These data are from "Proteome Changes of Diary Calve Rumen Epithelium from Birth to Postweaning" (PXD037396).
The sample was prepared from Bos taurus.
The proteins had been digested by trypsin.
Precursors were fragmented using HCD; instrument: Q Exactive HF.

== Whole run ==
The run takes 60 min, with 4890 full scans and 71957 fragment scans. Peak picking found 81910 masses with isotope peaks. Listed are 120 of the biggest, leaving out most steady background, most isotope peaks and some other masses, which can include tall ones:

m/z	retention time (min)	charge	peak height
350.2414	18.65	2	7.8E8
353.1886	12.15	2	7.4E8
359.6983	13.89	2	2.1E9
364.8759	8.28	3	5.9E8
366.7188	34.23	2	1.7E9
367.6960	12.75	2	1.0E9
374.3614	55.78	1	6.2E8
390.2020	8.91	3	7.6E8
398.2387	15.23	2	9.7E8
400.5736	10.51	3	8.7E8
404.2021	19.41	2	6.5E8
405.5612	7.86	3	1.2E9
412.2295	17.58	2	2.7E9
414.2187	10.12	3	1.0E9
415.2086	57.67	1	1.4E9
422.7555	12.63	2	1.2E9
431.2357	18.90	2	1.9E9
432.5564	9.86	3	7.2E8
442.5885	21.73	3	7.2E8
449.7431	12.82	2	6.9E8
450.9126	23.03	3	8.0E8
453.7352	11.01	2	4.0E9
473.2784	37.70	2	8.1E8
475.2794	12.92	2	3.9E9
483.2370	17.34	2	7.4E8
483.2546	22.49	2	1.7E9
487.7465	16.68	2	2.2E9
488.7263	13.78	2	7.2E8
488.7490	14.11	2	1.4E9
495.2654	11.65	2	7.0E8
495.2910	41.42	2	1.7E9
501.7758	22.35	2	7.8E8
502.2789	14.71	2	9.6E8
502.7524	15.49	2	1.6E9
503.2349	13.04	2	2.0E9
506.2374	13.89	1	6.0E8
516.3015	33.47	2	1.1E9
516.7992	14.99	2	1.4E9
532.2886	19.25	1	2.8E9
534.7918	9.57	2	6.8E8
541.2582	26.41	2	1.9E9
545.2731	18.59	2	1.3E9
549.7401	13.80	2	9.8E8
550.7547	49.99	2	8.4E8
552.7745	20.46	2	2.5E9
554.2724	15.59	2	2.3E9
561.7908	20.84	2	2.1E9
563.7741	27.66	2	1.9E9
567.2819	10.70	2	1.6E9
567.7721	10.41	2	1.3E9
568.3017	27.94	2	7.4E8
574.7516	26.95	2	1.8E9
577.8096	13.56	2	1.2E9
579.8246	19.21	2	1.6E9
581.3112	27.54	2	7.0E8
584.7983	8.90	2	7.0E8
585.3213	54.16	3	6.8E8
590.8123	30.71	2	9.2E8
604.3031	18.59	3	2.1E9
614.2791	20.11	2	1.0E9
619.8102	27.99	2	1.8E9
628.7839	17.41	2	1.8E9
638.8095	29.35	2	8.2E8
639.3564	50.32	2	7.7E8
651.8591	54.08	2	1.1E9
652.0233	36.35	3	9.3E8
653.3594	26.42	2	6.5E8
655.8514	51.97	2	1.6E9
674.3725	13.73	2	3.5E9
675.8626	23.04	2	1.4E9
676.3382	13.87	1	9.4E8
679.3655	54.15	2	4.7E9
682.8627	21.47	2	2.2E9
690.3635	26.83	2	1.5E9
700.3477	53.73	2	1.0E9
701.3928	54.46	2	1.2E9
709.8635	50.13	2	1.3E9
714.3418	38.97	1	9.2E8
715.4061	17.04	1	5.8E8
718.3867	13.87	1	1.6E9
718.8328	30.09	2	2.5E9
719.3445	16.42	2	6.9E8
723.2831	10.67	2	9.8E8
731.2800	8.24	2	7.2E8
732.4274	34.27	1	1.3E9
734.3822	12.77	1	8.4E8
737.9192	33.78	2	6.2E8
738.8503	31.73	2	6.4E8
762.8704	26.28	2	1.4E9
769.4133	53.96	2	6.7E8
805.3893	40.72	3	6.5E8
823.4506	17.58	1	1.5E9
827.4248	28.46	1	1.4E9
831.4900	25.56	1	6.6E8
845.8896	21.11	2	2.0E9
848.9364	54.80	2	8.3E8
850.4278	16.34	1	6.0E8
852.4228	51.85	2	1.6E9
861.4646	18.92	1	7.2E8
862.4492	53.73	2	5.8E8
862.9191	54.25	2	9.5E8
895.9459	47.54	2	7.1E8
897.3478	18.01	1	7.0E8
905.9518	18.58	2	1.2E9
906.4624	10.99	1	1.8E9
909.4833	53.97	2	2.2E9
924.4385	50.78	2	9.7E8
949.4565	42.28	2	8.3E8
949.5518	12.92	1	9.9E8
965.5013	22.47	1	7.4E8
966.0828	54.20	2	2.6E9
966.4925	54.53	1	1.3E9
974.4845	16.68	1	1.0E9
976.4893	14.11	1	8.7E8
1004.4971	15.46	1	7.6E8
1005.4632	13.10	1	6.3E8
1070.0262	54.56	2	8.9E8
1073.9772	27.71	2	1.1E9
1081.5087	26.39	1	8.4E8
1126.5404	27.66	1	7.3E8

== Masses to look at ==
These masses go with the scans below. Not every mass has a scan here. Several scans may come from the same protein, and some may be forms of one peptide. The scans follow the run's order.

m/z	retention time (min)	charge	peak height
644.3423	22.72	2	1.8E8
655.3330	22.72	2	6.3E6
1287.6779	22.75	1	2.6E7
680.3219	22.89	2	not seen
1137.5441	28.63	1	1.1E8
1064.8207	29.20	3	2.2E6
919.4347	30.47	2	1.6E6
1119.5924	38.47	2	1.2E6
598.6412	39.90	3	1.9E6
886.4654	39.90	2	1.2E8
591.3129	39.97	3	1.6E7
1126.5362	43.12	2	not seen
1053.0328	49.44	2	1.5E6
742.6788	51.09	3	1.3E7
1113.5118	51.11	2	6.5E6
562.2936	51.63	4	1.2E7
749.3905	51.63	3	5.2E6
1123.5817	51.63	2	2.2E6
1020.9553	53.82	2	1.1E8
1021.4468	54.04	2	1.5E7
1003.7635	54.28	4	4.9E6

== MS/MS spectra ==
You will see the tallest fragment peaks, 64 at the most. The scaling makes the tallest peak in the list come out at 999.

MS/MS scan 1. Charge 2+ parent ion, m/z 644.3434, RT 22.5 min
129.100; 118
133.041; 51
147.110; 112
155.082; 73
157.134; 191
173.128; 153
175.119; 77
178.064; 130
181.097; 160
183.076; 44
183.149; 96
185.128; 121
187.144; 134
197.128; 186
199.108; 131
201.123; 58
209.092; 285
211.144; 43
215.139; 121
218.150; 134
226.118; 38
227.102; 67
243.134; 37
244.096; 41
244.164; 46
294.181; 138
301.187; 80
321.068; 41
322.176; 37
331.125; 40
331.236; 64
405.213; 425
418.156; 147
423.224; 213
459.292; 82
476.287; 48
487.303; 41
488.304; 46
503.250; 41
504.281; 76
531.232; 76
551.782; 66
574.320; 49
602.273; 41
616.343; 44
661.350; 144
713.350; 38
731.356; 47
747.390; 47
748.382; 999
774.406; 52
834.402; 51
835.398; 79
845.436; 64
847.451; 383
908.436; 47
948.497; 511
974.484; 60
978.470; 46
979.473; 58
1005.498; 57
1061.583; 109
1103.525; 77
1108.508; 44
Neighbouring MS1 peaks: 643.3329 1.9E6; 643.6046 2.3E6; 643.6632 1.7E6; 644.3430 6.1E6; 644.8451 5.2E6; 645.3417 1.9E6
Call: EPITVSSDQIAK
Conf.: very strong
Not ruled out: n/a
Assigned peaks:
129.100; 118 unknown
133.041; 51 unknown
147.110; 112 y1
155.082; 73 unknown
157.134; 191 int(IA-28)
173.128; 153 unknown
175.119; 77 unknown
178.064; 130 unknown
181.097; 160 unknown
183.076; 44 unknown
183.149; 96 int(PI-28)
185.128; 121 int(IA)
187.144; 134 int(IT-28)
197.128; 186 int(IT-18)
199.108; 131 a2
201.123; 58 y2-17
209.092; 285 b2-18
211.144; 43 int(PI)
215.139; 121 int(IT)
218.150; 134 y2
226.118; 38 unknown
227.102; 67 b2
243.134; 37 unknown
244.096; 41 unknown
244.164; 46 unknown
294.181; 138 unknown
301.187; 80 unknown
321.068; 41 unknown
322.176; 37 b3-18
331.125; 40 int(SDQ)
331.236; 64 y3
405.213; 425 unknown
418.156; 147 int(SSDQ)
423.224; 213 b4-18
459.292; 82 y4
476.287; 48 unknown
487.303; 41 unknown
488.304; 46 unknown
503.250; 41 unknown
504.281; 76 unknown
531.232; 76 unknown
551.782; 66 unknown
574.320; 49 y5
602.273; 41 unknown
616.343; 44 unknown
661.350; 144 y6
713.350; 38 unknown
731.356; 47 y7-17
747.390; 47 unknown
748.382; 999 y7
774.406; 52 unknown
834.402; 51 unknown
835.398; 79 unknown
845.436; 64 unknown
847.451; 383 y8
908.436; 47 unknown
948.497; 511 y9
974.484; 60 unknown
978.470; 46 unknown
979.473; 58 unknown
1005.498; 57 unknown
1061.583; 109 y10
1103.525; 77 unknown
1108.508; 44 unknown

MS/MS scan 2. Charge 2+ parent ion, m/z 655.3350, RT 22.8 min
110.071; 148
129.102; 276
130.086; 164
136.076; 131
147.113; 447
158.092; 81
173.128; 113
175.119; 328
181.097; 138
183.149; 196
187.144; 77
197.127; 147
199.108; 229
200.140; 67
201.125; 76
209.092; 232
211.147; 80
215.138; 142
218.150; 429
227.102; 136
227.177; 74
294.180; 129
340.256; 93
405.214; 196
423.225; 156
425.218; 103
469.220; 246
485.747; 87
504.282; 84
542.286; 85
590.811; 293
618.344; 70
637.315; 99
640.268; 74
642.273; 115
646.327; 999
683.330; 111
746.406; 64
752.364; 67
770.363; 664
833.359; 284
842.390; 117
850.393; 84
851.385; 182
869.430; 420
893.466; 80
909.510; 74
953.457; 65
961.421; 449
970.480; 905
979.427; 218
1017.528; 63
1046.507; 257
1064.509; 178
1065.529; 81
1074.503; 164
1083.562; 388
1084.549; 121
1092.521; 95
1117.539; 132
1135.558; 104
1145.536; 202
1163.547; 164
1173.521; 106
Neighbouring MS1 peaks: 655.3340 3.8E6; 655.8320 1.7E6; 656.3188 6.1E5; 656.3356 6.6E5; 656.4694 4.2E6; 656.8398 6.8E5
Relative to scan 1, this peptide measures about 21.98 Da heavier. Recurring here: scan 1's b2, y1 and y2. Moved by the same mass: that scan's y6 to 683.330, y7 to 770.363, y8 to 869.430, y9 to 970.480, y10 to 1083.562.
Call: EPITVSSDQIAK and a sodium ion in place of a proton (+21.982 Da), position not fixed by the fragments
Conf.: strong
Not ruled out: n/a
Assigned peaks:
110.071; 148 unknown
129.102; 276 y1-18
130.086; 164 y1-17
136.076; 131 unknown
147.113; 447 y1
158.092; 81 unknown
173.128; 113 unknown
175.119; 328 unknown
181.097; 138 unknown
183.149; 196 unknown
187.144; 77 int(IT-28)
197.127; 147 int(IT-18)
199.108; 229 a2
200.140; 67 y2-18
201.125; 76 y2-17
209.092; 232 b2-18
211.147; 80 unknown
215.138; 142 int(IT)
218.150; 429 y2
227.102; 136 b2
227.177; 74 unknown
294.180; 129 unknown
340.256; 93 unknown
405.214; 196 unknown
423.225; 156 b4-18
425.218; 103 unknown
469.220; 246 unknown
485.747; 87 y9^2
504.282; 84 unknown
542.286; 85 y10^2
590.811; 293 y11^2
618.344; 70 unknown
637.315; 99 unknown
640.268; 74 unknown
642.273; 115 unknown
646.327; 999 precursor-18^2
683.330; 111 y6
746.406; 64 unknown
752.364; 67 y7-18
770.363; 664 y7
833.359; 284 b8-18
842.390; 117 unknown
850.393; 84 unknown
851.385; 182 b8
869.430; 420 y8
893.466; 80 unknown
909.510; 74 unknown
953.457; 65 y9-17
961.421; 449 b9-18
970.480; 905 y9
979.427; 218 b9
1017.528; 63 unknown
1046.507; 257 unknown
1064.509; 178 unknown
1065.529; 81 unknown
1074.503; 164 b10-18
1083.562; 388 y10
1084.549; 121 unknown
1092.521; 95 b10
1117.539; 132 unknown
1135.558; 104 a11
1145.536; 202 b11-18
1163.547; 164 b11
1173.521; 106 unknown

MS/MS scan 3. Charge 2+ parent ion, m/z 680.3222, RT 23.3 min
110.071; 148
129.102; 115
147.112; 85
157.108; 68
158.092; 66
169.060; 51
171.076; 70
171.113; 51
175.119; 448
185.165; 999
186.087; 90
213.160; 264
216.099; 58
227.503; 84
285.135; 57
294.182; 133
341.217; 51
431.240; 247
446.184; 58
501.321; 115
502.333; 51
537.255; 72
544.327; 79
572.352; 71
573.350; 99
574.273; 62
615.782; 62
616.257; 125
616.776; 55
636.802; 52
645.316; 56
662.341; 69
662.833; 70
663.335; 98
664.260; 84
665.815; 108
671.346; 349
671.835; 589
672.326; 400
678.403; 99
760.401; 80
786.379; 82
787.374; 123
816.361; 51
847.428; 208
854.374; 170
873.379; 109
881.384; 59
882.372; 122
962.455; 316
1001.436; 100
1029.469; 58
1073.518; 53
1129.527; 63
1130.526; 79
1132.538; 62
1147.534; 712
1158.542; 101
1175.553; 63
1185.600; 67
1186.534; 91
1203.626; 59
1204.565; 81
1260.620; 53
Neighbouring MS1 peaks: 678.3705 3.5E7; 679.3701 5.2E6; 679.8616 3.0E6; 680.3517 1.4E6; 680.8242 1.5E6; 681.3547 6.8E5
Call: unidentified

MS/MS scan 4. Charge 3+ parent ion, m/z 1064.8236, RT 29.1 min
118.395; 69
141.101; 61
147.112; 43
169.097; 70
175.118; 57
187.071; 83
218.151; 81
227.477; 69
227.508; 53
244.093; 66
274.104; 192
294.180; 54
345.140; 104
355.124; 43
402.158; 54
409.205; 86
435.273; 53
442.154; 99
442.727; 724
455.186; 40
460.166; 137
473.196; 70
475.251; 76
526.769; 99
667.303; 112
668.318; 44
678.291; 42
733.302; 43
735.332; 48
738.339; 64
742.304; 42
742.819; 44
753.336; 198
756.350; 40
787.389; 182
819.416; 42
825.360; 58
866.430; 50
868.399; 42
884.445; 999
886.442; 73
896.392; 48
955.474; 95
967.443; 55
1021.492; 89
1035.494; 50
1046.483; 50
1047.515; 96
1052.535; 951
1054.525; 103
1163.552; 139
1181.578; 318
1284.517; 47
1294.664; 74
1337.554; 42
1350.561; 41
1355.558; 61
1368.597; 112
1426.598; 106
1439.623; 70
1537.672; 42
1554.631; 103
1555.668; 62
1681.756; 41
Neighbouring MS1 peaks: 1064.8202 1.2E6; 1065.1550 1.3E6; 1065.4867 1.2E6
Call: GEGESPPVN(+0.98)GTEEAAGATGDAIEPAPPSQGAEAK
Conf.: strong
Not ruled out: n/a
Assigned peaks:
118.395; 69 unknown
141.101; 61 int(PA-28)
147.112; 43 y1
169.097; 70 int(PA)
175.118; 57 unknown
187.071; 83 b2
218.151; 81 y2
227.477; 69 unknown
227.508; 53 unknown
244.093; 66 b3
274.104; 192 int(GES)
294.180; 54 int(PPV)
345.140; 104 int(ATGD)
355.124; 43 b4-18
402.158; 54 unknown
409.205; 86 int(PPVN(+0.98))
435.273; 53 unknown
442.154; 99 b5-18
442.727; 724 y9^2
455.186; 40 unknown
460.166; 137 b5
473.196; 70 unknown
475.251; 76 y5
526.769; 99 y11^2
667.303; 112 unknown
668.318; 44 unknown
678.291; 42 unknown
733.302; 43 unknown
735.332; 48 b8-18
738.339; 64 unknown
742.304; 42 unknown
742.819; 44 unknown
753.336; 198 b8
756.350; 40 unknown
787.389; 182 y8
819.416; 42 unknown
825.360; 58 unknown
866.430; 50 y9-18
868.399; 42 unknown
884.445; 999 y9
886.442; 73 unknown
896.392; 48 unknown
955.474; 95 y10
967.443; 55 unknown
1021.492; 89 unknown
1035.494; 50 y11-17
1046.483; 50 unknown
1047.515; 96 unknown
1052.535; 951 y11
1054.525; 103 unknown
1163.552; 139 y12-18
1181.578; 318 y12
1284.517; 47 b13
1294.664; 74 y13
1337.554; 42 b14-18
1350.561; 41 unknown
1355.558; 61 b14
1368.597; 112 unknown
1426.598; 106 b15
1439.623; 70 unknown
1537.672; 42 unknown
1554.631; 103 b17
1555.668; 62 unknown
1681.756; 41 unknown

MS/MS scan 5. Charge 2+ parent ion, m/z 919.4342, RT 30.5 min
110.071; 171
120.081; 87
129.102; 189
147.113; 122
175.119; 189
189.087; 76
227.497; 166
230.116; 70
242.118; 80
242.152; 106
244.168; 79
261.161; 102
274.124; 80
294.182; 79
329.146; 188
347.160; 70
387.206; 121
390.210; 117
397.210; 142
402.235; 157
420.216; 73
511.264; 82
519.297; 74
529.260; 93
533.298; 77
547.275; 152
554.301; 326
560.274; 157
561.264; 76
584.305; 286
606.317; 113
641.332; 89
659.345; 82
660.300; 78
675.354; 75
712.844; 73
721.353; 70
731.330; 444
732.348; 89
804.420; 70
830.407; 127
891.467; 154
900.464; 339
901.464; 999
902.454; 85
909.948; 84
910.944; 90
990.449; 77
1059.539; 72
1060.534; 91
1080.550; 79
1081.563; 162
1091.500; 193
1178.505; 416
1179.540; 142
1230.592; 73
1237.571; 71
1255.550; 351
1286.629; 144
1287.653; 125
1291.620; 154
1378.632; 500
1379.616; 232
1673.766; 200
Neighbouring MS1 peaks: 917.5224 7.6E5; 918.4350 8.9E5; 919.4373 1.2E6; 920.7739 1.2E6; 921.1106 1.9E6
Call: TSASISLSTC(+57.02)VPEDNTR
Conf.: very strong
Not ruled out: n/a
Assigned peaks:
110.071; 171 unknown
120.081; 87 unknown
129.102; 189 unknown
147.113; 122 unknown
175.119; 189 y1
189.087; 76 b2
227.497; 166 unknown
230.116; 70 unknown
242.118; 80 b3-18
242.152; 106 unknown
244.168; 79 unknown
261.161; 102 unknown
274.124; 80 unknown
294.182; 79 unknown
329.146; 188 b4-18
347.160; 70 b4
387.206; 121 unknown
390.210; 117 y3
397.210; 142 unknown
402.235; 157 unknown
420.216; 73 unknown
511.264; 82 unknown
519.297; 74 unknown
529.260; 93 b6-18
533.298; 77 unknown
547.275; 152 b6
554.301; 326 unknown
560.274; 157 unknown
561.264; 76 unknown
584.305; 286 unknown
606.317; 113 unknown
641.332; 89 unknown
659.345; 82 unknown
660.300; 78 unknown
675.354; 75 unknown
712.844; 73 unknown
721.353; 70 unknown
731.330; 444 y6
732.348; 89 unknown
804.420; 70 unknown
830.407; 127 y7
891.467; 154 unknown
900.464; 339 unknown
901.464; 999 unknown
902.454; 85 unknown
909.948; 84 unknown
910.944; 90 unknown
990.449; 77 y8
1059.539; 72 unknown
1060.534; 91 unknown
1080.550; 79 unknown
1081.563; 162 unknown
1091.500; 193 y9
1178.505; 416 y10
1179.540; 142 unknown
1230.592; 73 unknown
1237.571; 71 unknown
1255.550; 351 unknown
1286.629; 144 unknown
1287.653; 125 unknown
1291.620; 154 y11
1378.632; 500 y12
1379.616; 232 unknown
1673.766; 200 unknown

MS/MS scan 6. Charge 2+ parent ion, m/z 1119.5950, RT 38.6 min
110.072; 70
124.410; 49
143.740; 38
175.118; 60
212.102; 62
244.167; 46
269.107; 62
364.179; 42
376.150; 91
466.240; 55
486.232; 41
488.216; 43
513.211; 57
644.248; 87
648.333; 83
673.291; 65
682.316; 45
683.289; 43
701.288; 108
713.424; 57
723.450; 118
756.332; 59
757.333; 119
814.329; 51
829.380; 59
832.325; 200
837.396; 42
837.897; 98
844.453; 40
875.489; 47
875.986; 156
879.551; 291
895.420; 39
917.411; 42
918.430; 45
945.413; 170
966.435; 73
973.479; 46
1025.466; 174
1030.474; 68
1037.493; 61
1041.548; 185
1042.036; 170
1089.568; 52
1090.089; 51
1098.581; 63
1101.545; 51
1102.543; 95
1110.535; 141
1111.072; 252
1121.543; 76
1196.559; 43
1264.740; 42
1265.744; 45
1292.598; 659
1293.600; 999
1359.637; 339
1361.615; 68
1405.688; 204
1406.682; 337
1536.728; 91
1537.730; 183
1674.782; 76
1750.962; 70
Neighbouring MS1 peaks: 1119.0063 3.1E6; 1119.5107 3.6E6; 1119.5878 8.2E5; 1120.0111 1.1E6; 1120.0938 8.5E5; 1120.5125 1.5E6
Call: MIMATNRPDTLDPALLRPGR
Conf.: weak
Not ruled out: n/a
Assigned peaks:
110.072; 70 unknown
124.410; 49 unknown
143.740; 38 unknown
175.118; 60 y1
212.102; 62 unknown
244.167; 46 unknown
269.107; 62 unknown
364.179; 42 unknown
376.150; 91 unknown
466.240; 55 unknown
486.232; 41 unknown
488.216; 43 unknown
513.211; 57 unknown
644.248; 87 unknown
648.333; 83 unknown
673.291; 65 unknown
682.316; 45 unknown
683.289; 43 unknown
701.288; 108 unknown
713.424; 57 unknown
723.450; 118 unknown
756.332; 59 unknown
757.333; 119 unknown
814.329; 51 unknown
829.380; 59 unknown
832.325; 200 unknown
837.396; 42 unknown
837.897; 98 unknown
844.453; 40 unknown
875.489; 47 unknown
875.986; 156 unknown
879.551; 291 y8
895.420; 39 unknown
917.411; 42 unknown
918.430; 45 unknown
945.413; 170 unknown
966.435; 73 unknown
973.479; 46 unknown
1025.466; 174 unknown
1030.474; 68 b9
1037.493; 61 unknown
1041.548; 185 unknown
1042.036; 170 unknown
1089.568; 52 unknown
1090.089; 51 unknown
1098.581; 63 unknown
1101.545; 51 unknown
1102.543; 95 unknown
1110.535; 141 unknown
1111.072; 252 precursor-17^2
1121.543; 76 unknown
1196.559; 43 unknown
1264.740; 42 unknown
1265.744; 45 unknown
1292.598; 659 unknown
1293.600; 999 unknown
1359.637; 339 b12
1361.615; 68 unknown
1405.688; 204 unknown
1406.682; 337 unknown
1536.728; 91 unknown
1537.730; 183 unknown
1674.782; 76 unknown
1750.962; 70 unknown

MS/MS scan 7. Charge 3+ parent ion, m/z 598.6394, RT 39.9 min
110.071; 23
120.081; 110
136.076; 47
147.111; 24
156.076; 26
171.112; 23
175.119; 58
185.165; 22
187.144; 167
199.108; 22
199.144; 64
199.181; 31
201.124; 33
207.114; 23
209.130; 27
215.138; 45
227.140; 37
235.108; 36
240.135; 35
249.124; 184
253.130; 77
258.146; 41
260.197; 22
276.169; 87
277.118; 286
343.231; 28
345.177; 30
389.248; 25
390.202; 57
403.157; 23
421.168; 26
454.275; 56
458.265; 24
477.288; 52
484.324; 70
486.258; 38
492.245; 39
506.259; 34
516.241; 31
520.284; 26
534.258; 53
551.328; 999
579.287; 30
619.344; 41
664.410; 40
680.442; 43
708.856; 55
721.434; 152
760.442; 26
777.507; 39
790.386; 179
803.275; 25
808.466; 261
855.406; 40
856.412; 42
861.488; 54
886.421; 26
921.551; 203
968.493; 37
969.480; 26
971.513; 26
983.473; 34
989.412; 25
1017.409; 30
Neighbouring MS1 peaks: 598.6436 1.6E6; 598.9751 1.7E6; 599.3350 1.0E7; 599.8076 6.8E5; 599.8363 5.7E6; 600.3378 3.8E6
Call: TLYSSAENEPPVPLVR with a sodium ion in place of a proton (+21.982 Da); the site is not settled
Conf.: weak
Not ruled out: n/a
Assigned peaks:
110.071; 23 unknown
120.081; 110 unknown
136.076; 47 immonium Y
147.111; 24 unknown
156.076; 26 unknown
171.112; 23 unknown
175.119; 58 y1
185.165; 22 unknown
187.144; 167 a2
199.108; 22 unknown
199.144; 64 unknown
199.181; 31 unknown
201.124; 33 unknown
207.114; 23 unknown
209.130; 27 unknown
215.138; 45 b2
227.140; 37 unknown
235.108; 36 unknown
240.135; 35 unknown
249.124; 184 unknown
253.130; 77 unknown
258.146; 41 unknown
260.197; 22 unknown
276.169; 87 unknown
277.118; 286 unknown
343.231; 28 unknown
345.177; 30 unknown
389.248; 25 y7^2
390.202; 57 unknown
403.157; 23 unknown
421.168; 26 unknown
454.275; 56 unknown
458.265; 24 unknown
477.288; 52 unknown
484.324; 70 y4
486.258; 38 unknown
492.245; 39 unknown
506.259; 34 unknown
516.241; 31 unknown
520.284; 26 unknown
534.258; 53 b5-18
551.328; 999 unknown
579.287; 30 unknown
619.344; 41 unknown
664.410; 40 unknown
680.442; 43 y6
708.856; 55 y13^2
721.434; 152 unknown
760.442; 26 unknown
777.507; 39 y7
790.386; 179 y14^2
803.275; 25 unknown
808.466; 261 unknown
855.406; 40 unknown
856.412; 42 unknown
861.488; 54 unknown
886.421; 26 unknown
921.551; 203 unknown
968.493; 37 unknown
969.480; 26 unknown
971.513; 26 unknown
983.473; 34 unknown
989.412; 25 a9
1017.409; 30 b9

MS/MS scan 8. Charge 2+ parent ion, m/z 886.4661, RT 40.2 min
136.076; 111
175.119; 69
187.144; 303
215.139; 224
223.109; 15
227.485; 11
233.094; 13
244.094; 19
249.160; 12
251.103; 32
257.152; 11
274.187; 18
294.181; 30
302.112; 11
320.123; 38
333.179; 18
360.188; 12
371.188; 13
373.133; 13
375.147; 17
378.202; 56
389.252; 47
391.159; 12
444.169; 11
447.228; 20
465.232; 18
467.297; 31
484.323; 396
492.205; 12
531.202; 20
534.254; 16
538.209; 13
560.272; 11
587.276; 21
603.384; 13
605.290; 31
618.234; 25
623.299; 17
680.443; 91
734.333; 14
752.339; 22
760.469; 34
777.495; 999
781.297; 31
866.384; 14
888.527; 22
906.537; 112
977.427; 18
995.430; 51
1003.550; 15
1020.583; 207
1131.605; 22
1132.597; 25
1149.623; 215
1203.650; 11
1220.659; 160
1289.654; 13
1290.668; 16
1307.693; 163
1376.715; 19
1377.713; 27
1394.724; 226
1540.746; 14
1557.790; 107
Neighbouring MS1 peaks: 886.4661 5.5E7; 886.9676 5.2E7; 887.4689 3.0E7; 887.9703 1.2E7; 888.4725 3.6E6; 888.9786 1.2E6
Call: TLYSSAENEPPVPLVR
Conf.: very strong
Not ruled out: n/a
Assigned peaks:
136.076; 111 immonium Y
175.119; 69 y1
187.144; 303 a2
215.139; 224 b2
223.109; 15 int(YS-28)
227.485; 11 unknown
233.094; 13 int(YS-18)
244.094; 19 int(EN)
249.160; 12 unknown
251.103; 32 int(YS)
257.152; 11 unknown
274.187; 18 y2
294.181; 30 int(PPV)
302.112; 11 unknown
320.123; 38 unknown
333.179; 18 unknown
360.188; 12 b3-18
371.188; 13 unknown
373.133; 13 int(ENE)
375.147; 17 int(SSAE)
378.202; 56 b3
389.252; 47 unknown
391.159; 12 unknown
444.169; 11 int(AENE)
447.228; 20 unknown
465.232; 18 b4
467.297; 31 y4-17
484.323; 396 y4
492.205; 12 unknown
531.202; 20 unknown
534.254; 16 b5-18
538.209; 13 unknown
560.272; 11 unknown
587.276; 21 unknown
603.384; 13 int(PPVPLV)
605.290; 31 b6-18
618.234; 25 unknown
623.299; 17 b6
680.443; 91 y6
734.333; 14 b7-18
752.339; 22 b7
760.469; 34 y7-17
777.495; 999 y7
781.297; 31 unknown
866.384; 14 b8
888.527; 22 y8-18
906.537; 112 y8
977.427; 18 b9-18
995.430; 51 b9
1003.550; 15 y9-17
1020.583; 207 y9
1131.605; 22 y10-18
1132.597; 25 y10-17
1149.623; 215 y10
1203.650; 11 unknown
1220.659; 160 y11
1289.654; 13 unknown
1290.668; 16 y12-17
1307.693; 163 y12
1376.715; 19 y13-18
1377.713; 27 y13-18 13C
1394.724; 226 y13
1540.746; 14 y14-17
1557.790; 107 y14

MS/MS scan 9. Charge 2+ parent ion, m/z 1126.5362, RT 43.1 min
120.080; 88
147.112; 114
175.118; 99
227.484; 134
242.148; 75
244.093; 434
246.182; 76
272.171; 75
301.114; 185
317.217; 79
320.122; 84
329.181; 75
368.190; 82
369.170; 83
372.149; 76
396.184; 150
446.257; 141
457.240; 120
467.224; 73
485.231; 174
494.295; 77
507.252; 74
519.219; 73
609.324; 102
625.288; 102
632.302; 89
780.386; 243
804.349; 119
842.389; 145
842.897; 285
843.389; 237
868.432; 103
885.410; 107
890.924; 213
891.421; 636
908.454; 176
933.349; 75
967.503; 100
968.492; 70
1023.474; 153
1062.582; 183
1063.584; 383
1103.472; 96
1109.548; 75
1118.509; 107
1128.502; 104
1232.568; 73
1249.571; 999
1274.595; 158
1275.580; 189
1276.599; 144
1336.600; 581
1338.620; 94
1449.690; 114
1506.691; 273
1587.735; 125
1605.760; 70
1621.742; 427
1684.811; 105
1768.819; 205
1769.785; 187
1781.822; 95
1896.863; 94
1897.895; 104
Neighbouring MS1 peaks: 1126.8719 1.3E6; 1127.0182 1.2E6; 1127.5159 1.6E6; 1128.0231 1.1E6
Call: GDALGAFNGLSPEDQGNYEAVK
Conf.: strong
Not ruled out: n/a
Assigned peaks:
120.080; 88 immonium F
147.112; 114 y1
175.118; 99 unknown
227.484; 134 unknown
242.148; 75 int(ALG)
244.093; 434 b3
246.182; 76 y2
272.171; 75 unknown
301.114; 185 int(DQG)
317.217; 79 y3
320.122; 84 unknown
329.181; 75 unknown
368.190; 82 unknown
369.170; 83 unknown
372.149; 76 unknown
396.184; 150 b5-18
446.257; 141 y4
457.240; 120 a6
467.224; 73 b6-18
485.231; 174 b6
494.295; 77 unknown
507.252; 74 unknown
519.219; 73 unknown
609.324; 102 y5
625.288; 102 y11^2
632.302; 89 b7
780.386; 243 y7
804.349; 119 unknown
842.389; 145 unknown
842.897; 285 unknown
843.389; 237 unknown
868.432; 103 unknown
885.410; 107 unknown
890.924; 213 unknown
891.421; 636 y8-17
908.454; 176 y8
933.349; 75 unknown
967.503; 100 unknown
968.492; 70 unknown
1023.474; 153 y9
1062.582; 183 unknown
1063.584; 383 unknown
1103.472; 96 unknown
1109.548; 75 unknown
1118.509; 107 unknown
1128.502; 104 unknown
1232.568; 73 unknown
1249.571; 999 y11
1274.595; 158 unknown
1275.580; 189 unknown
1276.599; 144 unknown
1336.600; 581 y12
1338.620; 94 unknown
1449.690; 114 y13
1506.691; 273 y14
1587.735; 125 unknown
1605.760; 70 unknown
1621.742; 427 unknown
1684.811; 105 unknown
1768.819; 205 unknown
1769.785; 187 unknown
1781.822; 95 unknown
1896.863; 94 unknown
1897.895; 104 unknown

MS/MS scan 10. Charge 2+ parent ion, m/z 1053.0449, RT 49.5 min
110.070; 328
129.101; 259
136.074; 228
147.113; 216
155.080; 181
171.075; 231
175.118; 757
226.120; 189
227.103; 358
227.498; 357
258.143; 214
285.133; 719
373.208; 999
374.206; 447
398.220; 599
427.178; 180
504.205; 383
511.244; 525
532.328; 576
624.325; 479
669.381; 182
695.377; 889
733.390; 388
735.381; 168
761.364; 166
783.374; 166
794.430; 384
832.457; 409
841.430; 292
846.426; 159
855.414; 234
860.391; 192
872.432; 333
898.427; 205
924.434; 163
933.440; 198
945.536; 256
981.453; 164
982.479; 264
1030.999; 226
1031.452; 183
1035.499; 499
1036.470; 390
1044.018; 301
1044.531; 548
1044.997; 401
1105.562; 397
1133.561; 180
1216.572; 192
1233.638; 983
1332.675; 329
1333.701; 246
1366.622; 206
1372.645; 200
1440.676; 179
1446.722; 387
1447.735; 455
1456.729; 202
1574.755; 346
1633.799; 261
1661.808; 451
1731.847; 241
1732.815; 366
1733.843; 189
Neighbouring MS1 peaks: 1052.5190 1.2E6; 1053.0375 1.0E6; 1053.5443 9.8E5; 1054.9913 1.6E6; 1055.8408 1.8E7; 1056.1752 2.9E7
Call: KSDLSQNVQC(+57.02)IVSNPLFR
Conf.: strong
Not ruled out: n/a
Assigned peaks:
110.070; 328 unknown
129.101; 259 unknown
136.074; 228 unknown
147.113; 216 unknown
155.080; 181 unknown
171.075; 231 unknown
175.118; 757 y1
226.120; 189 unknown
227.103; 358 unknown
227.498; 357 unknown
258.143; 214 unknown
285.133; 719 unknown
373.208; 999 unknown
374.206; 447 unknown
398.220; 599 unknown
427.178; 180 unknown
504.205; 383 unknown
511.244; 525 unknown
532.328; 576 y4
624.325; 479 unknown
669.381; 182 unknown
695.377; 889 unknown
733.390; 388 y6
735.381; 168 unknown
761.364; 166 unknown
783.374; 166 unknown
794.430; 384 unknown
832.457; 409 y7
841.430; 292 unknown
846.426; 159 unknown
855.414; 234 b8-17
860.391; 192 unknown
872.432; 333 b8
898.427; 205 unknown
924.434; 163 unknown
933.440; 198 unknown
945.536; 256 y8
981.453; 164 unknown
982.479; 264 b9-18
1030.999; 226 unknown
1031.452; 183 unknown
1035.499; 499 unknown
1036.470; 390 unknown
1044.018; 301 precursor-18^2
1044.531; 548 precursor-17^2
1044.997; 401 unknown
1105.562; 397 y9
1133.561; 180 unknown
1216.572; 192 unknown
1233.638; 983 y10
1332.675; 329 y11
1333.701; 246 unknown
1366.622; 206 unknown
1372.645; 200 b12
1440.676; 179 unknown
1446.722; 387 y12
1447.735; 455 y12 13C
1456.729; 202 unknown
1574.755; 346 unknown
1633.799; 261 unknown
1661.808; 451 y14
1731.847; 241 unknown
1732.815; 366 unknown
1733.843; 189 unknown

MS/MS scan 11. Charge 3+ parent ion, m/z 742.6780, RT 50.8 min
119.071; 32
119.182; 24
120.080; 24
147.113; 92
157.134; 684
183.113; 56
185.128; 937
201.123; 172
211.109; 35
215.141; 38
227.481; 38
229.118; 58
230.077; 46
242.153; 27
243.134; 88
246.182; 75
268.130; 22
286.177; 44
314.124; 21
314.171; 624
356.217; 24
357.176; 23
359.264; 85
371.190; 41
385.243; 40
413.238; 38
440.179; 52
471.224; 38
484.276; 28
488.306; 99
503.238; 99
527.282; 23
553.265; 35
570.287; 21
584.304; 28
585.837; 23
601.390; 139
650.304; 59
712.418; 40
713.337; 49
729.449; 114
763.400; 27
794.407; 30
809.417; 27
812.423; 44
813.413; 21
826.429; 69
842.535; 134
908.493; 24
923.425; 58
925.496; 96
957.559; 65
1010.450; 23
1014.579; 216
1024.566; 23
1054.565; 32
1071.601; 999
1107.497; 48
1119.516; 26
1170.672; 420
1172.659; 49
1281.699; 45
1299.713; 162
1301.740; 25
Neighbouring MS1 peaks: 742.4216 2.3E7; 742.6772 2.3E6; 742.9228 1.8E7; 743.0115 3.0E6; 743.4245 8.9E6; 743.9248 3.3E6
Call: GKEAPFNNFNPSC(+57.02)LFPAC(+57.02)R
Conf.: strong
Not ruled out: n/a
Assigned peaks:
119.071; 32 unknown
119.182; 24 unknown
120.080; 24 immonium F
147.113; 92 unknown
157.134; 684 unknown
183.113; 56 unknown
185.128; 937 unknown
201.123; 172 unknown
211.109; 35 unknown
215.141; 38 unknown
227.481; 38 unknown
229.118; 58 unknown
230.077; 46 unknown
242.153; 27 unknown
243.134; 88 unknown
246.182; 75 unknown
268.130; 22 unknown
286.177; 44 unknown
314.124; 21 unknown
314.171; 624 unknown
356.217; 24 unknown
357.176; 23 unknown
359.264; 85 unknown
371.190; 41 unknown
385.243; 40 unknown
413.238; 38 unknown
440.179; 52 unknown
471.224; 38 unknown
484.276; 28 unknown
488.306; 99 unknown
503.238; 99 y4
527.282; 23 unknown
553.265; 35 unknown
570.287; 21 unknown
584.304; 28 unknown
585.837; 23 unknown
601.390; 139 unknown
650.304; 59 y5
712.418; 40 unknown
713.337; 49 unknown
729.449; 114 unknown
763.400; 27 unknown
794.407; 30 unknown
809.417; 27 unknown
812.423; 44 unknown
813.413; 21 unknown
826.429; 69 unknown
842.535; 134 unknown
908.493; 24 unknown
923.425; 58 y7
925.496; 96 unknown
957.559; 65 unknown
1010.450; 23 y8
1014.579; 216 unknown
1024.566; 23 unknown
1054.565; 32 unknown
1071.601; 999 unknown
1107.497; 48 y9
1119.516; 26 b10
1170.672; 420 unknown
1172.659; 49 unknown
1281.699; 45 unknown
1299.713; 162 unknown
1301.740; 25 unknown
Apparently also in the isolation window: ALEVGGDLQLELVK, 2+, precursor 742.42. Ions: y1 147.113, b2 185.128, y2 246.182, b3 314.171, y3 359.264, b4 413.238, y4 488.306, b6 527.282, y5 601.390, y6 729.449, y7 842.535, y8 957.559, y9 1014.579, y10 1071.601, y11 1170.672, y12 1299.713

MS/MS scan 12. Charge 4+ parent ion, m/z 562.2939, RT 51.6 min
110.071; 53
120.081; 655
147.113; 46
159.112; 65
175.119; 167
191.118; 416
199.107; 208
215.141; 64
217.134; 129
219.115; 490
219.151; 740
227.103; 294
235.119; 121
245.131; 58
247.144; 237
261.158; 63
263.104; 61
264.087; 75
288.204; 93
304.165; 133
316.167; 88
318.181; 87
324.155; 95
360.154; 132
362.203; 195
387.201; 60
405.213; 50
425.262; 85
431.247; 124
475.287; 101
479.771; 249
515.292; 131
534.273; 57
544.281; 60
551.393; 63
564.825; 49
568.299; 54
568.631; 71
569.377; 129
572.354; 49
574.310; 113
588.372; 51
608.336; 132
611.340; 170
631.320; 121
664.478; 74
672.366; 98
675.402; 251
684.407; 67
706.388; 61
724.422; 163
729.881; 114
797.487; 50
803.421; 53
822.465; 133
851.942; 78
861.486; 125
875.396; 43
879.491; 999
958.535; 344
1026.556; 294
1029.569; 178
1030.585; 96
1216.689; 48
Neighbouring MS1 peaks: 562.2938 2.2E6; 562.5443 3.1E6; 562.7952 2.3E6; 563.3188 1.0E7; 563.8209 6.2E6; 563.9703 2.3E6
Call: AFVPEPFDGASVAPHLWLHR
Conf.: very strong
Not ruled out: n/a
Assigned peaks:
110.071; 53 immonium H
120.081; 655 immonium F
147.113; 46 unknown
159.112; 65 unknown
175.119; 167 y1
191.118; 416 a2
199.107; 208 int(PE-28)
215.141; 64 unknown
217.134; 129 unknown
219.115; 490 b2
219.151; 740 int(FV-28)
227.103; 294 int(PE)
235.119; 121 int(PH)
245.131; 58 unknown
247.144; 237 int(FV)
261.158; 63 unknown
263.104; 61 int(FD)
264.087; 75 unknown
288.204; 93 unknown
304.165; 133 unknown
316.167; 88 unknown
318.181; 87 b3
324.155; 95 int(PEP)
360.154; 132 int(PFD)
362.203; 195 unknown
387.201; 60 unknown
405.213; 50 unknown
425.262; 85 y3
431.247; 124 y6^2
475.287; 101 unknown
479.771; 249 y7^2
515.292; 131 y8^2
534.273; 57 unknown
544.281; 60 b5
551.393; 63 unknown
564.825; 49 y9^2
568.299; 54 y15^3
568.631; 71 y15^3 13C
569.377; 129 unknown
572.354; 49 unknown
574.310; 113 unknown
588.372; 51 unknown
608.336; 132 y10^2
611.340; 170 y4
631.320; 121 unknown
664.478; 74 unknown
672.366; 98 y12^2
675.402; 251 unknown
684.407; 67 unknown
706.388; 61 unknown
724.422; 163 y5
729.881; 114 y13^2
797.487; 50 unknown
803.421; 53 y14^2
822.465; 133 unknown
851.942; 78 y15^2
861.486; 125 y6
875.396; 43 unknown
879.491; 999 unknown
958.535; 344 y7
1026.556; 294 unknown
1029.569; 178 y8
1030.585; 96 unknown
1216.689; 48 unknown

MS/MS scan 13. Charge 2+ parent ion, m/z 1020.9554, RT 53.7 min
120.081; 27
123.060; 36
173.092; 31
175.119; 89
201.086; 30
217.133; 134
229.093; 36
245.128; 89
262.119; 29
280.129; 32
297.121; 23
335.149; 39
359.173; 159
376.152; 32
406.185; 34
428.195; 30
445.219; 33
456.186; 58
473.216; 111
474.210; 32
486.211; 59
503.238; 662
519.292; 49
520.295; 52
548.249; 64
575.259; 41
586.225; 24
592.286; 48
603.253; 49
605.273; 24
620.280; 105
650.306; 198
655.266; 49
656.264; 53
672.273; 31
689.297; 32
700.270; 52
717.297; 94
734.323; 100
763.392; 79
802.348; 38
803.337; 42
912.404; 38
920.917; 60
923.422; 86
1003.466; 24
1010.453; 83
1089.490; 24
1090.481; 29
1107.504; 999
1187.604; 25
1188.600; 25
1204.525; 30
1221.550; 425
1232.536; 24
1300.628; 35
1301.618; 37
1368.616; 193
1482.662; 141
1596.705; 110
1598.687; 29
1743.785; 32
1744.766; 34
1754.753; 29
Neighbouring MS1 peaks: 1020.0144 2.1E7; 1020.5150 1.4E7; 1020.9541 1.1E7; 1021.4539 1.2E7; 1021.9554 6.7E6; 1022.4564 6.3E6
Against scan 11, the neutral mass is about 185.12 Da lighter. The peaks in common include scan 11's y4, y5, y7, y8 and y9.
Call: EAPFNNFNPSC(+57.02)LFPAC(+57.02)R
Conf.: very strong
Not ruled out: n/a
Assigned peaks:
120.081; 27 immonium F
123.060; 36 unknown
173.092; 31 a2
175.119; 89 y1
201.086; 30 b2
217.133; 134 int(PF-28)
229.093; 36 int(NN)
245.128; 89 int(PF)
262.119; 29 int(FN)
280.129; 32 b3-18
297.121; 23 unknown
335.149; 39 y2
359.173; 159 int(PFN)
376.152; 32 unknown
406.185; 34 y3
428.195; 30 unknown
445.219; 33 unknown
456.186; 58 unknown
473.216; 111 int(PFNN)
474.210; 32 unknown
486.211; 59 y4-17
503.238; 662 y4
519.292; 49 unknown
520.295; 52 unknown
548.249; 64 unknown
575.259; 41 unknown
586.225; 24 unknown
592.286; 48 unknown
603.253; 49 unknown
605.273; 24 int(PSC(+57.02)LF)
620.280; 105 int(PFNNF)
650.306; 198 y5
655.266; 49 unknown
656.264; 53 b6-17
672.273; 31 unknown
689.297; 32 unknown
700.270; 52 unknown
717.297; 94 unknown
734.323; 100 int(PFNNFN)
763.392; 79 y6
802.348; 38 b7-18
803.337; 42 b7-17
912.404; 38 y15-17^2
920.917; 60 y15^2
923.422; 86 y7
1003.466; 24 unknown
1010.453; 83 y8
1089.490; 24 y9-18
1090.481; 29 y9-17
1107.504; 999 y9
1187.604; 25 unknown
1188.600; 25 unknown
1204.525; 30 y10-17
1221.550; 425 y10
1232.536; 24 unknown
1300.628; 35 unknown
1301.618; 37 unknown
1368.616; 193 y11
1482.662; 141 y12
1596.705; 110 y13
1598.687; 29 unknown
1743.785; 32 y14
1744.766; 34 unknown
1754.753; 29 unknown

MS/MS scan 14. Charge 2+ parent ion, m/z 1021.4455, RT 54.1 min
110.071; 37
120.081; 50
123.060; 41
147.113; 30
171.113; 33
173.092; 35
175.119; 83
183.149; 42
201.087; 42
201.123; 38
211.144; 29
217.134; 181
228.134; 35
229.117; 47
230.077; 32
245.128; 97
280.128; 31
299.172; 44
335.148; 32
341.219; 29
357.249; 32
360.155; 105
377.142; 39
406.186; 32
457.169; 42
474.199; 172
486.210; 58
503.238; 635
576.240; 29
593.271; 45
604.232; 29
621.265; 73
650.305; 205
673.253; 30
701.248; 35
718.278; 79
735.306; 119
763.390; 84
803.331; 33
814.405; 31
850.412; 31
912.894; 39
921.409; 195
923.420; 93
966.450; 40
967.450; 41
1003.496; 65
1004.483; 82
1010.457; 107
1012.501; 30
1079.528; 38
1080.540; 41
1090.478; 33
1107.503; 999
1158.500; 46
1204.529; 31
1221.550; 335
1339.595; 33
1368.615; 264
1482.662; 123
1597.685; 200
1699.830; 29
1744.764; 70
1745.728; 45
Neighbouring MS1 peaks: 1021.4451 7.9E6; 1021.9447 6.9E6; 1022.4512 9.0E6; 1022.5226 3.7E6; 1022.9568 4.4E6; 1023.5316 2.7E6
Against scan 13, this peptide measures about 0.98 Da heavier. Recurring here: scan 13's y5, y6, y7, y8, y9, y10, y11 and y12. Shifted by that mass, divided by the ion's charge: scan 13's y13 to 1597.685, y14 to 1744.764, y15^2 to 921.409.
Call: EAPFN(+0.98)NFNPSC(+57.02)LFPAC(+57.02)R
Conf.: very strong
Not ruled out: n/a
Assigned peaks:
110.071; 37 unknown
120.081; 50 immonium F
123.060; 41 unknown
147.113; 30 unknown
171.113; 33 unknown
173.092; 35 a2
175.119; 83 y1
183.149; 42 unknown
201.087; 42 b2
201.123; 38 unknown
211.144; 29 unknown
217.134; 181 int(PF-28)
228.134; 35 unknown
229.117; 47 unknown
230.077; 32 int(N(+0.98)N)
245.128; 97 int(PF)
280.128; 31 b3-18
299.172; 44 unknown
335.148; 32 y2
341.219; 29 unknown
357.249; 32 unknown
360.155; 105 int(PFN(+0.98))
377.142; 39 int(FN(+0.98)N)
406.186; 32 y3
457.169; 42 unknown
474.199; 172 int(PFN(+0.98)N)
486.210; 58 y4-17
503.238; 635 y4
576.240; 29 unknown
593.271; 45 unknown
604.232; 29 unknown
621.265; 73 int(PFN(+0.98)NF)
650.305; 205 y5
673.253; 30 unknown
701.248; 35 unknown
718.278; 79 unknown
735.306; 119 int(PFN(+0.98)NFN)
763.390; 84 y6
803.331; 33 b7-18
814.405; 31 unknown
850.412; 31 unknown
912.894; 39 y15-17^2
921.409; 195 y15^2
923.420; 93 y7
966.450; 40 unknown
967.450; 41 unknown
1003.496; 65 unknown
1004.483; 82 unknown
1010.457; 107 y8
1012.501; 30 unknown
1079.528; 38 unknown
1080.540; 41 unknown
1090.478; 33 y9-17
1107.503; 999 y9
1158.500; 46 unknown
1204.529; 31 y10-17
1221.550; 335 y10
1339.595; 33 unknown
1368.615; 264 y11
1482.662; 123 y12
1597.685; 200 y13
1699.830; 29 unknown
1744.764; 70 y14
1745.728; 45 unknown

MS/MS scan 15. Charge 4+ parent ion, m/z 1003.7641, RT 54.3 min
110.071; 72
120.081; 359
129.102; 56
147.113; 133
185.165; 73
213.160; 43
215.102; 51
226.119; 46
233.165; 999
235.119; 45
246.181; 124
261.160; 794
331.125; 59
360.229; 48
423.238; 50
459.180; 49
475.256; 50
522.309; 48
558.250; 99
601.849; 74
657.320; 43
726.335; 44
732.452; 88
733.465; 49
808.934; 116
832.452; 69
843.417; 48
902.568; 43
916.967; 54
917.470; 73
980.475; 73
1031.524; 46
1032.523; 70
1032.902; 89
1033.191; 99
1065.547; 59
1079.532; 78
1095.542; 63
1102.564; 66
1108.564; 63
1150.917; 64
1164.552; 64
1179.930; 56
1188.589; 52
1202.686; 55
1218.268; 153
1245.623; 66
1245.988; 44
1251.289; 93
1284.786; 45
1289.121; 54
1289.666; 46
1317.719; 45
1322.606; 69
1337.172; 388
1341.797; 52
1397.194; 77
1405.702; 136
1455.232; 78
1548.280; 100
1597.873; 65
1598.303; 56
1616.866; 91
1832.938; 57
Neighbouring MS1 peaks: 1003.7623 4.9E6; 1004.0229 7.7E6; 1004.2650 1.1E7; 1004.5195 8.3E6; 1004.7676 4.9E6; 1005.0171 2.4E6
Call: FLVDSGAQVSVVHPSLWEEVTDGELDTLRPFENVVK
Conf.: strong
Not ruled out: n/a
Assigned peaks:
110.071; 72 immonium H
120.081; 359 immonium F
129.102; 56 y1-18
147.113; 133 y1
185.165; 73 int(LV-28)
213.160; 43 int(LV)
215.102; 51 int(VD)
226.119; 46 unknown
233.165; 999 a2
235.119; 45 int(HP)
246.181; 124 y2
261.160; 794 b2
331.125; 59 int(DSGA)
360.229; 48 b3
423.238; 50 unknown
459.180; 49 unknown
475.256; 50 b4
522.309; 48 unknown
558.250; 99 int(LWEE)
601.849; 74 y10^2
657.320; 43 unknown
726.335; 44 unknown
732.452; 88 unknown
733.465; 49 unknown
808.934; 116 y14^2
832.452; 69 y7
843.417; 48 unknown
902.568; 43 unknown
916.967; 54 y16^2
917.470; 73 b9
980.475; 73 unknown
1031.524; 46 unknown
1032.523; 70 y27^3
1032.902; 89 unknown
1033.191; 99 unknown
1065.547; 59 y28^3
1079.532; 78 unknown
1095.542; 63 y19^2
1102.564; 66 unknown
1108.564; 63 unknown
1150.917; 64 y31^3
1164.552; 64 unknown
1179.930; 56 y32^3
1188.589; 52 y20^2
1202.686; 55 y10
1218.268; 153 y33^3
1245.623; 66 unknown
1245.988; 44 unknown
1251.289; 93 y34^3
1284.786; 45 unknown
1289.121; 54 unknown
1289.666; 46 unknown
1317.719; 45 y11
1322.606; 69 unknown
1337.172; 388 y23^2
1341.797; 52 unknown
1397.194; 77 unknown
1405.702; 136 b26^2
1455.232; 78 y25^2
1548.280; 100 y27^2
1597.873; 65 unknown
1598.303; 56 unknown
1616.866; 91 y14
1832.938; 57 y16

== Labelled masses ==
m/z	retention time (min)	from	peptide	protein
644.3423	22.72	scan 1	EPITVSSDQIAK	CA3
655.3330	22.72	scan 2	EPITVSSDQIAK + a sodium ion in place of a proton (+21.982 Da) (site open)	CA3
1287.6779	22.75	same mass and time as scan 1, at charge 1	EPITVSSDQIAK	CA3
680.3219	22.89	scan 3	unlabelled	-
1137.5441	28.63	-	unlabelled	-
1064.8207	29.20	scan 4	GEGESPPVN(+0.98)GTEEAAGATGDAIEPAPPSQGAEAK	MARCKSL1
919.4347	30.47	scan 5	TSASISLSTC(+57.02)VPEDNTR	CD58
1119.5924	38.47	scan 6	MIMATNRPDTLDPALLRPGR (uncertain)	PSMC6, if the peptide is right
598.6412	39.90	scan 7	TLYSSAENEPPVPLVR with a sodium ion in place of a proton (+21.982 Da); the site is not settled (only a guess)	CA3, if the peptide is right
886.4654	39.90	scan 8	TLYSSAENEPPVPLVR	CA3
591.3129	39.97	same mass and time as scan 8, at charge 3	TLYSSAENEPPVPLVR	CA3
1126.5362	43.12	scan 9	GDALGAFNGLSPEDQGNYEAVK	Retroviral-like aspartic protease 1 (A6QP17)
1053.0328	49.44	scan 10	KSDLSQNVQC(+57.02)IVSNPLFR	CD58
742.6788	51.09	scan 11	GKEAPFNNFNPSC(+57.02)LFPAC(+57.02)R	CA3
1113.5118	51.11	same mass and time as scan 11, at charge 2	GKEAPFNNFNPSC(+57.02)LFPAC(+57.02)R	CA3
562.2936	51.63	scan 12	AFVPEPFDGASVAPHLWLHR	Retroviral-like aspartic protease 1 (A6QP17)
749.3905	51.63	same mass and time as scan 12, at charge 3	AFVPEPFDGASVAPHLWLHR	Retroviral-like aspartic protease 1 (A6QP17)
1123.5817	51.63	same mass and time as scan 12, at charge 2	AFVPEPFDGASVAPHLWLHR	Retroviral-like aspartic protease 1 (A6QP17)
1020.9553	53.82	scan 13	EAPFNNFNPSC(+57.02)LFPAC(+57.02)R	CA3
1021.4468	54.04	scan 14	EAPFN(+0.98)NFNPSC(+57.02)LFPAC(+57.02)R	CA3
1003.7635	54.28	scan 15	FLVDSGAQVSVVHPSLWEEVTDGELDTLRPFENVVK	Retroviral-like aspartic protease 1 (A6QP17)

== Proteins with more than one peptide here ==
- Scans 1, 2, 8, 11, 13 and 14: 4 peptides of Carbonic anhydrase 3 (CA3, Q3SZX4). These scans cover residues 170-188, 213-224 and 227-242 of its 260 residues. Scan 7 may belong here too.
- Scans 5 and 10: 2 peptides of CD58 molecule (CD58, A0AAA9S547). These scans cover residues 261-295 of its 323 residues.
- Scans 9, 12 and 15: 3 peptides of Retroviral-like aspartic protease 1 (A6QP17). These scans cover residues 70-89, 114-135 and 179-214 of its 313 residues.